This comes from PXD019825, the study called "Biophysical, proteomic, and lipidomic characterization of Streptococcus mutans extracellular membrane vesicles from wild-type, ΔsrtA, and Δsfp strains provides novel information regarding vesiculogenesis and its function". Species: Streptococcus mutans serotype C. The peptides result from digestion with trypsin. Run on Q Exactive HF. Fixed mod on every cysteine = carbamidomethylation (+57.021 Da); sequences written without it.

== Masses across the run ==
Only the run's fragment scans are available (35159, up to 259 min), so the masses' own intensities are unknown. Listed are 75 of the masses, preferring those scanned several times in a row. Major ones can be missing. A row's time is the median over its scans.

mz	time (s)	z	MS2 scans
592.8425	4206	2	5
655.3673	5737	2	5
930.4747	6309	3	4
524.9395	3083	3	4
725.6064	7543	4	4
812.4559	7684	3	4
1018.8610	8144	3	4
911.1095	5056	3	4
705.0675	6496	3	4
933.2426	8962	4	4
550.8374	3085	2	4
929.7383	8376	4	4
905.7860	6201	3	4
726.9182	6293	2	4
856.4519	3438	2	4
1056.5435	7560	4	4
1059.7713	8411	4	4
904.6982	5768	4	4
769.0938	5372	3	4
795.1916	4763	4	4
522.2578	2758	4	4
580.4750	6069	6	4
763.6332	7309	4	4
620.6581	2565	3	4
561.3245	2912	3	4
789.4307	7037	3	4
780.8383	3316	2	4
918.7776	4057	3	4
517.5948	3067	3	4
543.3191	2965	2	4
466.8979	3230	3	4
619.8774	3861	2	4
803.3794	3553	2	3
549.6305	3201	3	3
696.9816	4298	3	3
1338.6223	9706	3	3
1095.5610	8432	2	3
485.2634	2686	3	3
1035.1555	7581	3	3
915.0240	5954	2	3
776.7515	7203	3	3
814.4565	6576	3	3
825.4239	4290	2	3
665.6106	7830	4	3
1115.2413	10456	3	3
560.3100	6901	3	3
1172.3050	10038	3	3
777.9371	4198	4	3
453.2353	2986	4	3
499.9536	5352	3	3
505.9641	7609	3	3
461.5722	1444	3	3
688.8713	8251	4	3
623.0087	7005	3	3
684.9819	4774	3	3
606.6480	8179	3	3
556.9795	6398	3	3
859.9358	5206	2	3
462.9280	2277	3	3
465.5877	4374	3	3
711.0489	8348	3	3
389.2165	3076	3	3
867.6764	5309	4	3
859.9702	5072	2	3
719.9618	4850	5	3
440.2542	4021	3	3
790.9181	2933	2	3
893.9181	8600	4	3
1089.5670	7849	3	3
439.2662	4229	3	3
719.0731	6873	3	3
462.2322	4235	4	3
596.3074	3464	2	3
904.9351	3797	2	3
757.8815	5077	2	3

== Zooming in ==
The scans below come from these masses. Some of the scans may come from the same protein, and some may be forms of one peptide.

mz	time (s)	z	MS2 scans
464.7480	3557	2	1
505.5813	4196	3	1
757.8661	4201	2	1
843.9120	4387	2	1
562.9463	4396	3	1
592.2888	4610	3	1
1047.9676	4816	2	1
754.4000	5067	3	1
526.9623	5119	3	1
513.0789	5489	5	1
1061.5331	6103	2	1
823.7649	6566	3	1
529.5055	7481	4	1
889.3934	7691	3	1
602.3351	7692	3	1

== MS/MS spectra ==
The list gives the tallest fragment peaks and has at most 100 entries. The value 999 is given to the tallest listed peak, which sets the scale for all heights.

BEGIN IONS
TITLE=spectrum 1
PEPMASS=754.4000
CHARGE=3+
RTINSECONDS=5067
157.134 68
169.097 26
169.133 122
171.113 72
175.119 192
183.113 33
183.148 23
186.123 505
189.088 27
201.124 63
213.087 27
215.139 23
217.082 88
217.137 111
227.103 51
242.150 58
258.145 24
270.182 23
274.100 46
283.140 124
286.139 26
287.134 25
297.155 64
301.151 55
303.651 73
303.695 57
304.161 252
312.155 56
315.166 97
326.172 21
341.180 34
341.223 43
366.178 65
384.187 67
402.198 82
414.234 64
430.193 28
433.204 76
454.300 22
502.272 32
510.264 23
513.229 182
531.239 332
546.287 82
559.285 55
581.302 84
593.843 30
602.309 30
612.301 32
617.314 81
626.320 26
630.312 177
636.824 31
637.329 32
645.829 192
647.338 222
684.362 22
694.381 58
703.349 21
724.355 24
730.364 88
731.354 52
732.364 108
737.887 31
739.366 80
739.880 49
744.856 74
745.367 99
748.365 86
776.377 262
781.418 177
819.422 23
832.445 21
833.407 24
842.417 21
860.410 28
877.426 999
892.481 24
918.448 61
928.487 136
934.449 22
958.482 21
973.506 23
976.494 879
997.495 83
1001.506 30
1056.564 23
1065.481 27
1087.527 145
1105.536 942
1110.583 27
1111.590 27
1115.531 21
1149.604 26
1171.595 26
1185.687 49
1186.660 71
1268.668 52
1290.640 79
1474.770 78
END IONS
Fragment assignments: {"y_1 +R": 175.119, "y_4 +TFS": 510.264, "y_5 +A": 581.302, "y_6 +I": 694.381, "y_7 +S": 781.418, "y_8 +F": 928.487, "y_9 +K": 1056.564, "y_10 +D": 1171.595, "y_11 +P": 1268.668, "b_11(2+)": 602.309, "b_13(2+) +KF": 739.880, "y_11-NH3(2+)": 626.320, "b_5-H2O": 559.285, "b_9-H2O": 973.506, "b_13-NH3(2+)": 731.354}
Peptide call: EGYKVDVLSPDKFSIATFSR selected as M+2 [strong, 90%]

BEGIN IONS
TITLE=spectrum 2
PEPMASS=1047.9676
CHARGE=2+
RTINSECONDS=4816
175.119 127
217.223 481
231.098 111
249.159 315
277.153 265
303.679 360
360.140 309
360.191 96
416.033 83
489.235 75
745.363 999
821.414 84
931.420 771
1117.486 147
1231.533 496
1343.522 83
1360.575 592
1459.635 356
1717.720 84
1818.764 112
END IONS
Fragment assignments: {"y_1 +R": 175.119, "y_5": 745.363, "y_7 +GE": 931.420, "y_9 +AD": 1117.486, "y_10 +N": 1231.533, "y_11 +E": 1360.575, "y_12 +V": 1459.635, "y_14 +EE": 1717.720, "y_15 +T": 1818.764, "b_2 +YL": 277.153, "b_3-H2O": 360.191, "b_4-H2O": 489.235, "a_2": 249.159, "int(TE)": 231.098, "int(TEE)": 360.140}
Peptide call: YLTEEVENADGEPYFYR [very strong, 99%]

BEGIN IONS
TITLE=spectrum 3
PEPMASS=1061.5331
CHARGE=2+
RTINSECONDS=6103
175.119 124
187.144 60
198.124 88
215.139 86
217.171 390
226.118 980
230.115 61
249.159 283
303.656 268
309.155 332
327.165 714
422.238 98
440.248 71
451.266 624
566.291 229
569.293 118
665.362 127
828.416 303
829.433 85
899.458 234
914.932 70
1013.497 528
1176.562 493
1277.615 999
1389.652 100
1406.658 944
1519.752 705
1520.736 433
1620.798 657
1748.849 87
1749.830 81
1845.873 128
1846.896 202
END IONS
Fragment assignments: {"y_1 +R": 175.119, "y_3 +YL": 451.266, "y_4 +D": 566.291, "y_5 +V": 665.362, "y_6 +Y": 828.416, "y_7 +A": 899.458, "y_8 +N": 1013.497, "y_9 +Y": 1176.562, "y_10 +T": 1277.615, "y_11 +E": 1406.658, "y_12 +L": 1519.752, "y_13 +T": 1620.798, "y_14 +Q": 1748.849, "y_15 +P": 1845.873, "y_11-NH3": 1389.652, "y_15-NH3(2+)": 914.932, "a_2": 249.159, "int(TL-CO)": 187.144, "int(PQ-CO)": 198.124, "int(TL)": 215.139, "int(PQ)": 226.118, "int(QT)": 230.115, "int(PQT-H2O)": 309.155, "int(PQT)": 327.165, "int(PQTL)": 440.248, "int(PQTLE)": 569.293}
Peptide call: IYPQTLETYNAYVDYLR [very strong, 99%]

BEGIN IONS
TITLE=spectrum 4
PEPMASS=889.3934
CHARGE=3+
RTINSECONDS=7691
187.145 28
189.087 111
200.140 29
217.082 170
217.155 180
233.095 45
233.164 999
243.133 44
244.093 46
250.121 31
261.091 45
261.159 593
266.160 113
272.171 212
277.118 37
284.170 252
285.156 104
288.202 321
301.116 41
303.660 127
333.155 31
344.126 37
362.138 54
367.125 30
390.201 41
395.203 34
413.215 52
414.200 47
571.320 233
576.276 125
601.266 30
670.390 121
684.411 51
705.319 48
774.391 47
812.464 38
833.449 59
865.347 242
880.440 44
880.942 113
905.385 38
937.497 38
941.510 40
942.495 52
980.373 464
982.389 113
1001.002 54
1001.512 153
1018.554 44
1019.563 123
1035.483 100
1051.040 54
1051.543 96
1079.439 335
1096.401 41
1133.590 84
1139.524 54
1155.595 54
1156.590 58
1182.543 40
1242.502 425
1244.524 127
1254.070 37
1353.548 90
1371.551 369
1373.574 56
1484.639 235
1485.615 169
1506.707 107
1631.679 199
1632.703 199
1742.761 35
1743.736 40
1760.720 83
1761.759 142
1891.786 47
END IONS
Fragment assignments: {"y_2 +HK": 284.170, "y_3 +E": 413.215, "y_4 +Y": 576.276, "y_5 +E": 705.319, "y_6 +C": 865.347, "y_7 +D": 980.373, "y_8 +V": 1079.439, "y_9 +Y": 1242.502, "y_10 +E": 1371.551, "y_11 +L": 1484.639, "y_12 +F": 1631.679, "y_13 +E": 1760.720, "y_14 +M": 1891.786, "b_2 +LF": 261.159, "b_9": 1035.483, "b_10 +F": 1182.543, "y_2-H2O": 266.160, "y_3-H2O": 395.203, "y_10-H2O": 1353.548, "y_13-NH3": 1743.736, "a_2": 233.164, "int(TM)": 233.095, "int(LE)": 243.133, "int(NE)": 244.093, "int(ME)": 261.091, "int(EF)": 277.118, "int(LGN)": 285.156, "int(ETM-H2O)": 344.126, "int(ETM)": 362.138, "int(EFL)": 390.201, "int(LGNE)": 414.200}
Peptide call: LFLGNETMEFLEYVDCEYEHK [strong, 90%]

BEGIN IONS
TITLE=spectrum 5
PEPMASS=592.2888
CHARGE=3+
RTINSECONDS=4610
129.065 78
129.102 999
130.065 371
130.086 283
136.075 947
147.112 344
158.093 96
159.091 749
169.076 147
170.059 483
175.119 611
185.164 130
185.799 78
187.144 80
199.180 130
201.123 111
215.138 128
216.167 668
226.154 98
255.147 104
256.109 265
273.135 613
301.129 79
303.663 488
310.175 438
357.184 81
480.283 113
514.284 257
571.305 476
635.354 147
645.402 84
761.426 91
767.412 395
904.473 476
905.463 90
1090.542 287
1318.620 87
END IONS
Fragment assignments: {"y_1 +K": 147.112, "y_2 +Y": 310.175, "y_4 +GI": 480.283, "y_7 +GMV": 767.412, "y_8 +H": 904.473, "y_9 +W": 1090.542, "b_2 +NW": 301.129, "y_1-H2O": 129.102, "y_1-NH3": 130.086, "a_2": 273.135, "Imm-Y": 136.075, "Imm-W": 159.091}
Peptide call: NWGNNVWHGMVGIYK [very strong, 99%]

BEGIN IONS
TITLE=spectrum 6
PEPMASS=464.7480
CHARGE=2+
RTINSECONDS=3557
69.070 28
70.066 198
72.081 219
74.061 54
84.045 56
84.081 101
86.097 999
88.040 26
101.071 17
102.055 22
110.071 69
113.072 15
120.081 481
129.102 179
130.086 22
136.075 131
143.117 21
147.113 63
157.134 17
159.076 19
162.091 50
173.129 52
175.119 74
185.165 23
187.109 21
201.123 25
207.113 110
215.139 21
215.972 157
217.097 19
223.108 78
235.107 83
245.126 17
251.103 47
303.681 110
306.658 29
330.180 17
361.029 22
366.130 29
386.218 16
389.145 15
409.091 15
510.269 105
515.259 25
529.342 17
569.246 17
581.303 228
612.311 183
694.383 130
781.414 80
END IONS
Fragment assignments: {"y_1 +R": 175.119, "y_4 +TFS": 510.269, "y_5 +A": 581.303, "y_6 +I": 694.383, "y_7 +S": 781.414, "b_2 +FS": 235.107, "y_2-NH3": 245.126, "b_2-H2O": 217.097, "b_3-H2O": 330.180, "a_2": 207.113, "int(SI-CO)": 173.129, "int(SI)": 201.123, "Imm-T": 74.061, "Imm-L/I": 86.097, "Imm-F": 120.081}
Peptide call: FSIATFSR [very strong, 99%]

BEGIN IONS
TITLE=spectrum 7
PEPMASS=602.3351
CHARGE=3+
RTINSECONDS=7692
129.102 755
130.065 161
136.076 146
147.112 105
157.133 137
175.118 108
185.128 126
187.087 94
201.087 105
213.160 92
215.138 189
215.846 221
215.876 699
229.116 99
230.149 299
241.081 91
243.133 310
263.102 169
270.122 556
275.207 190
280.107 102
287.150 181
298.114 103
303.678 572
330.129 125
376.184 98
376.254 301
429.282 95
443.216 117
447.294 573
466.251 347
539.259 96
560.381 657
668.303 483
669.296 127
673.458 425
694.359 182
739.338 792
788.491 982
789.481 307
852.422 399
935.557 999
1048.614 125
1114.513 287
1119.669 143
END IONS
Fragment assignments: {"y_1 +K": 147.112, "y_2 +K": 275.207, "y_3 +T": 376.254, "y_4 +A": 447.294, "y_5 +L": 560.381, "y_6 +L": 673.458, "y_7 +D": 788.491, "y_8 +F": 935.557, "y_10 +AL": 1119.669, "y_1-H2O": 129.102, "y_4-H2O": 429.282, "b_2-NH3": 298.114, "b_4-H2O": 539.259, "b_5-H2O": 668.303, "b_5-NH3": 669.296, "b_6-H2O": 739.338, "b_7-H2O": 852.422, "b_9-H2O": 1114.513, "a_2": 287.150, "int(AL-CO)": 157.133, "int(AL)": 185.128, "int(EA)": 201.087, "int(LE-CO)": 215.138, "int(DL)": 229.116, "int(TK)": 230.149, "int(LE)": 243.133, "int(FD)": 263.102, "int(EEA)": 330.129, "int(LFD)": 376.184, "int(LEEA)": 443.216}
Peptide call: QWLEEALFDLLATKK [very strong, 99%]

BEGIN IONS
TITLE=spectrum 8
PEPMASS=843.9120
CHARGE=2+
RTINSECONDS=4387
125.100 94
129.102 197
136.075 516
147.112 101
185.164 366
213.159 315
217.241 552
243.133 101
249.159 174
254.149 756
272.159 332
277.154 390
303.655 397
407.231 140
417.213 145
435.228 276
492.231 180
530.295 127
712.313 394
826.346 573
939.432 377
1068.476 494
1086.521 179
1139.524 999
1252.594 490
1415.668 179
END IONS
Fragment assignments: {"y_1 +K": 147.112, "y_4 +DTE": 492.231, "y_6 +GY": 712.313, "y_7 +N": 826.346, "y_8 +I": 939.432, "y_9 +E": 1068.476, "y_10 +A": 1139.524, "y_11 +L": 1252.594, "y_12 +Y": 1415.668, "b_3 +ASI": 272.159, "b_4 +Y": 435.228, "y_1-H2O": 129.102, "b_3-H2O": 254.149, "b_4-H2O": 417.213, "b_5-H2O": 530.295, "int(EI)": 243.133, "int(IY-CO)": 249.159, "int(IY)": 277.154, "Imm-Y": 136.075}
Peptide call: ASIYLAEINGYDTEK [very strong, 99%]

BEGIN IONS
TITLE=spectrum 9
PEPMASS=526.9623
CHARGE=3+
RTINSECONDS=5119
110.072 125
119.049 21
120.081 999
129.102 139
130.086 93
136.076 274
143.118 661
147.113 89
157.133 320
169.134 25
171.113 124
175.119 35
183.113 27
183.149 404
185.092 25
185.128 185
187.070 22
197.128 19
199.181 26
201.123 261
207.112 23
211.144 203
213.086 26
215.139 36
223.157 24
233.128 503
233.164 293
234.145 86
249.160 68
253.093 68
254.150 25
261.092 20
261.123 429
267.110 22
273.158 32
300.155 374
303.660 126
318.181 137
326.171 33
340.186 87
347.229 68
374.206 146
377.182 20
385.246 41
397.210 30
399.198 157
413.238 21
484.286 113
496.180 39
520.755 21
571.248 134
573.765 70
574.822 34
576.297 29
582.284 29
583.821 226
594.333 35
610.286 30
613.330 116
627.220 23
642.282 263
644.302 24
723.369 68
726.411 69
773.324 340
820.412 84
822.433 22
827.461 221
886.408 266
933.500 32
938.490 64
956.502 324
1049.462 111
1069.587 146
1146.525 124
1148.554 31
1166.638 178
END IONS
Fragment assignments: {"y_1 +K": 147.113, "y_2 +S": 234.145, "y_3 +L": 347.229, "y_4 +H": 484.286, "y_5 +E": 613.330, "y_6 +L": 726.411, "y_7 +T": 827.461, "y_8 +E": 956.502, "y_9 +L": 1069.587, "y_10 +P": 1166.638, "y_10(2+)": 583.821, "b_2 +LA": 185.128, "b_3 +D": 300.155, "b_4 +I": 413.238, "y_1-H2O": 129.102, "y_1-NH3": 130.086, "y_8-H2O": 938.490, "y_10-H2O(2+)": 574.822, "a_2": 157.133, "a_4": 385.246, "int(DIP)": 326.171, "int(PLE)": 340.186, "int(ADIP)": 397.210, "Imm-H": 110.072}
Peptide call: LADIPLETLEHLSK [very strong, 99%]
Likely co-fragmented peptide: GLFIPYIMAGDHDK [z=3] - b_2 171.113, b_3 318.181, y_3 399.198, y_5 571.248, y_6 642.282, y_7 773.324, y_8 886.408, y_10 1146.525

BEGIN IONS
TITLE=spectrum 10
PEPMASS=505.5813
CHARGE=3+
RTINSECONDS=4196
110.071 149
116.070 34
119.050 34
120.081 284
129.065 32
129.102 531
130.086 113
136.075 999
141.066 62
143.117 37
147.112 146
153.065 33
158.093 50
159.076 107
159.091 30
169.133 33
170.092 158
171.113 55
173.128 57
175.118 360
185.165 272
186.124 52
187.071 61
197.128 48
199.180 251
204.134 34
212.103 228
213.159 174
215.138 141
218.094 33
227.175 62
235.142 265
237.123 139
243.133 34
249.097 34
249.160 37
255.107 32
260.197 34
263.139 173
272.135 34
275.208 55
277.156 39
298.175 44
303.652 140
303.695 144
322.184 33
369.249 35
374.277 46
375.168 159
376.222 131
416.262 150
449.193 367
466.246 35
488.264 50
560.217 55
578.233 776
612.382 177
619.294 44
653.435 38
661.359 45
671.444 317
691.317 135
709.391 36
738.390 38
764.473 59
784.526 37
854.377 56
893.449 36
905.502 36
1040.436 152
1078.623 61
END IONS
Fragment assignments: {"y_1 +R": 175.118, "y_3 +CN": 449.193, "y_4 +E": 578.233, "y_5 +I": 691.317, "y_6 +Y": 854.377, "y_8 +AD": 1040.436, "b_2 +IV": 213.159, "b_3 +Y": 376.222, "b_6 +VAD": 661.359, "y_1-NH3": 158.093, "y_2-NH3": 272.135, "y_4-H2O": 560.217, "a_2": 185.165, "int(VA-CO)": 143.117, "int(AD-CO)": 159.076, "int(VA)": 171.113, "int(AD)": 187.071, "int(IE-CO)": 215.138, "int(VY-CO)": 235.142, "int(IE)": 243.133, "int(YI-CO)": 249.160, "int(VY)": 263.139, "int(YI)": 277.156, "Imm-Y": 136.075}
Peptide call: IVYVADYIECNR [very strong, 99%]
Likely co-fragmented peptide: ILPNYMIPSIVKK [z=3] - y_1 147.112, b_2 227.175, y_2 275.208, y_3 374.277, y_6 671.444, y_7 784.526, y_9 1078.623

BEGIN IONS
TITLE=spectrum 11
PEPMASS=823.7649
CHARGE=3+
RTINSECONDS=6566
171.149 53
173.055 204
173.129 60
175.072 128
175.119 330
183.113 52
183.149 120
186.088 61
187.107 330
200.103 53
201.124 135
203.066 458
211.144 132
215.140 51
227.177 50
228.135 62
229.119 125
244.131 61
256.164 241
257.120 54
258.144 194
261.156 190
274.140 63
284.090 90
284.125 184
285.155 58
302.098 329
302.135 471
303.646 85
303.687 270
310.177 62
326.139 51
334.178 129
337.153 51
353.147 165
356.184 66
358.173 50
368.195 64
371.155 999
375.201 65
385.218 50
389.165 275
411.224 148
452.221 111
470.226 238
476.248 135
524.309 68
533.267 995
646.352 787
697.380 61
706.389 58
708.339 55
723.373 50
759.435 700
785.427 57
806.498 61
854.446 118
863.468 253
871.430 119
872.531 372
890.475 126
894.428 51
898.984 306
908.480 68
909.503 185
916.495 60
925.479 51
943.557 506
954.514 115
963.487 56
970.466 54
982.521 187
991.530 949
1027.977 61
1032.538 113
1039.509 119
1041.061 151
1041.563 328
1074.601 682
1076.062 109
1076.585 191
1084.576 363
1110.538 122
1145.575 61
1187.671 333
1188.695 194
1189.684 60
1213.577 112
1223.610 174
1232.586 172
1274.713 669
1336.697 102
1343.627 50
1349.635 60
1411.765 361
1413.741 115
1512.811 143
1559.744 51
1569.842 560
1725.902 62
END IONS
Fragment assignments: {"y_1 +R": 175.119, "y_3 +AE": 375.201, "y_4 +T": 476.248, "y_5 +G": 533.267, "y_6 +I": 646.352, "y_7 +L": 759.435, "y_8 +L": 872.531, "y_9 +A": 943.557, "y_10 +M": 1074.601, "y_11 +L": 1187.671, "y_12 +S": 1274.713, "y_13 +H": 1411.765, "y_13(2+)": 706.389, "y_14 +T": 1512.811, "y_15 +G": 1569.842, "y_15(2+)": 785.427, "y_17(2+) +GV": 863.468, "y_18(2+) +A": 898.984, "y_20(2+) +GQ": 991.530, "y_21(2+) +V": 1041.061, "y_22(2+) +S": 1084.576, "b_2 +SD": 203.066, "b_3 +V": 302.135, "b_4 +S": 389.165, "y_3-NH3": 358.173, "y_13-H2O(2+)": 697.380, "y_18-NH3(2+)": 890.475, "y_19-NH3(2+)": 954.514, "y_20-H2O(2+)": 982.521, "y_21-NH3(2+)": 1032.538, "y_22-NH3(2+)": 1076.062, "b_3-H2O": 284.125, "b_4-H2O": 371.155, "b_5-H2O": 470.226, "a_2": 175.072, "a_3": 274.140, "int(SL-CO)": 173.129, "int(SL-H2O)": 183.113, "int(GQ)": 186.088, "int(VS)": 187.107, "int(QA)": 200.103, "int(SL)": 201.124, "int(LL)": 227.177, "int(AGV)": 228.135, "int(SVG)": 244.131, "int(VGT)": 258.144, "int(VGQ)": 285.155, "y_21(2+) iso1": 1041.563}
Peptide call: SDVSVGQAGVGTHSLMALLIGTAER [very strong, 99%]

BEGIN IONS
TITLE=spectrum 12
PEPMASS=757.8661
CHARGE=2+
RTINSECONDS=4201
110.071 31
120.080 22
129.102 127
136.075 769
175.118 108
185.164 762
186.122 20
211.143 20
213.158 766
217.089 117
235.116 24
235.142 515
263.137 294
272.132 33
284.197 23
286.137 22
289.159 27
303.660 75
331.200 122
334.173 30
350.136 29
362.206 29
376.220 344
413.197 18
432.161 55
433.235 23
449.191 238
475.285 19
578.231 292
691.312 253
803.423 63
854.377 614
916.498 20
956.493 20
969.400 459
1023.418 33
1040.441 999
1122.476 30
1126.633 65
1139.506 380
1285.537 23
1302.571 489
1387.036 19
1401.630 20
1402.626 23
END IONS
The same neutral mass as scan 10, in a different charge state and at about the same time. The peaks in common include scan 10's b_2, b_3, y_1, y_3, y_4, y_5, y_6 and y_8.
Fragment assignments: {"y_1 +R": 175.118, "y_2 +N": 289.159, "y_3 +C": 449.191, "y_4 +E": 578.231, "y_5 +I": 691.312, "y_6 +Y": 854.377, "y_7 +D": 969.400, "y_8 +A": 1040.441, "y_9 +V": 1139.506, "y_10 +Y": 1302.571, "y_11 +V": 1401.630, "b_2 +IV": 213.158, "b_3 +Y": 376.220, "b_4 +V": 475.285, "y_2-NH3": 272.132, "y_3-NH3": 432.161, "y_8-NH3": 1023.418, "y_9-NH3": 1122.476, "y_10-NH3": 1285.537, "a_2": 185.164, "int(VY-CO)": 235.142, "int(VY)": 263.137, "int(VAD)": 286.137, "int(YVA)": 334.173, "int(VYV)": 362.206, "Imm-Y": 136.075, "y_11 iso1": 1402.626}
Peptide call: IVYVADYIECNR [very strong, 99%]

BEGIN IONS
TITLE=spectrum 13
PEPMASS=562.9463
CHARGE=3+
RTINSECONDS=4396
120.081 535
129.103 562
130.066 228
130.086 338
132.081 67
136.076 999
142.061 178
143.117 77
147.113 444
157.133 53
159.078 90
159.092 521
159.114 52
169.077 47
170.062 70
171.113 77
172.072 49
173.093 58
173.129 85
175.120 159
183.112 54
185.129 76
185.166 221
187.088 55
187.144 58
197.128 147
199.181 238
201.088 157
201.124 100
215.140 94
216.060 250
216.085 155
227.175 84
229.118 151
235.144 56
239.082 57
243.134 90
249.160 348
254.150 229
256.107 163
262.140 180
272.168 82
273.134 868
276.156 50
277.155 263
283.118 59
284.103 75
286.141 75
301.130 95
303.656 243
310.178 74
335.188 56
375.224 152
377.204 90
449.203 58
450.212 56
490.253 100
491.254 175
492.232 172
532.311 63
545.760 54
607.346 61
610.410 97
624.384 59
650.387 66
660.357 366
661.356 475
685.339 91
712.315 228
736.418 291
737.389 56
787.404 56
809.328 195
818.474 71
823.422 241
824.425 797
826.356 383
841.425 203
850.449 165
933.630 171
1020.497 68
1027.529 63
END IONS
Same neutral mass as scan 8, in a different charge state and at about the same time. Shared peaks include scan 8's y_1, y_4, y_6 and y_7.
Fragment assignments: {"y_1 +K": 147.113, "y_2 +E": 276.156, "y_3 +T": 377.204, "y_4 +D": 492.232, "y_6 +GY": 712.315, "y_7 +N": 826.356, "b_2 +AS": 159.078, "y_1-H2O": 129.103, "y_1-NH3": 130.086, "y_2-NH3(2+)": 130.066, "y_7-NH3": 809.328, "b_3-H2O": 254.150, "Imm-Y": 136.076}
Peptide call: ASIYLAEINGYDTEK [very strong, 99%]
Likely co-fragmented peptide: NWYGIDLDK [z=2] - y_2 262.140, b_2 301.130, y_3 375.224, y_4 490.253, y_6 660.357, y_7 823.422

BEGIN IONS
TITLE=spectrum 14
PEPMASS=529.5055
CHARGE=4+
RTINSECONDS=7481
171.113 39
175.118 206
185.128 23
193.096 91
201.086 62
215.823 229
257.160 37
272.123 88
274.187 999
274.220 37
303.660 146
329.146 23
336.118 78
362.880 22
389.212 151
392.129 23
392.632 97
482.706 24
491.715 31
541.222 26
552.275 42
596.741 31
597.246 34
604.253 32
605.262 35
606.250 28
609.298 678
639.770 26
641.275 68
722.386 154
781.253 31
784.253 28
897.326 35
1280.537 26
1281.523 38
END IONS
Fragment assignments: no assignments
Peptide call: not identified

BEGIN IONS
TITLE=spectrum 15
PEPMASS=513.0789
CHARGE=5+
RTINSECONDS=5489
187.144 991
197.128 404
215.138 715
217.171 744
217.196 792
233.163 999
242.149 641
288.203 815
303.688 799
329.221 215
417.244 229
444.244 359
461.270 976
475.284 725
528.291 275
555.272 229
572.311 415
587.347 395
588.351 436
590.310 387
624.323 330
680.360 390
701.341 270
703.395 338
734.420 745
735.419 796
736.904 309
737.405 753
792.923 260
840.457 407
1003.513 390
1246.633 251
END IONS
Fragment assignments: {"y_4": 475.284, "y_5 +D": 590.310, "y_6 +L": 703.395, "y_7 +H": 840.457, "y_8 +Y": 1003.513, "y_10 +DK": 1246.633, "y_11(2+) +I": 680.360, "y_12(2+) +L": 736.904, "b_3 +KLS": 329.221, "b_4 +D": 444.244, "b_6 +QE": 701.341, "b_5-NH3": 555.272}
Peptide call: KLSDQEFLQLIDKYHLDSQLK [very strong, 99%]

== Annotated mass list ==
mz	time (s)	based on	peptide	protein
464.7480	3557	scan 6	FSIATFSR	ATP-grasp domain-containing protein (A0AAX1K1I8)
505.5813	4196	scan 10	IVYVADYIECNR	yqeK
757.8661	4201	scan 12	IVYVADYIECNR	yqeK
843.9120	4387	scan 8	ASIYLAEINGYDTEK	yqeK
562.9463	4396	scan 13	ASIYLAEINGYDTEK	yqeK
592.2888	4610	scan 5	NWGNNVWHGMVGIYK	yqeK
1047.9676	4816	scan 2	YLTEEVENADGEPYFYR	xerS
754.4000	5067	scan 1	EGYKVDVLSPDKFSIATFSR selected as M+2	ATP-grasp domain-containing protein (A0AAX1K1I8)
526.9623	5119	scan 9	LADIPLETLEHLSK	xerS
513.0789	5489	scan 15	KLSDQEFLQLIDKYHLDSQLK	yqeK
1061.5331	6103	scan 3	IYPQTLETYNAYVDYLR	yqeK
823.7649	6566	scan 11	SDVSVGQAGVGTHSLMALLIGTAER	ATP-grasp domain-containing protein (A0AAX1K1I8)
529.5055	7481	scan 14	no label	-
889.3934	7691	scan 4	LFLGNETMEFLEYVDCEYEHK	xerS
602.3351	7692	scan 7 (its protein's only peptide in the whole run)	QWLEEALFDLLATKK	TetR/AcrR family transcriptional regulator (A0AAX1K1G6) (rests on one peptide)

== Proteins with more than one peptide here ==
- Scans 1, 6 and 11: 3 peptides of ATP-grasp domain-containing protein (IGS65_007910, A0AAX1K1I8). These scans cover residues 25-44 and 297-321 of its 393 residues.
- Scans 2, 4 and 9: 3 peptides of Tyrosine recombinase XerS (xerS, O69155). These scans cover residues 63-76, 119-135 and 161-181 of its 356 residues.
- Scans 3, 5, 8, 10, 12, 13 and 15: 5 peptides of bis(5'-nucleosyl)-tetraphosphatase (symmetrical) (yqeK, A0AAX1K272). These scans cover residues 36-50, 63-98, 130-141 and 179-195 of its 197 residues.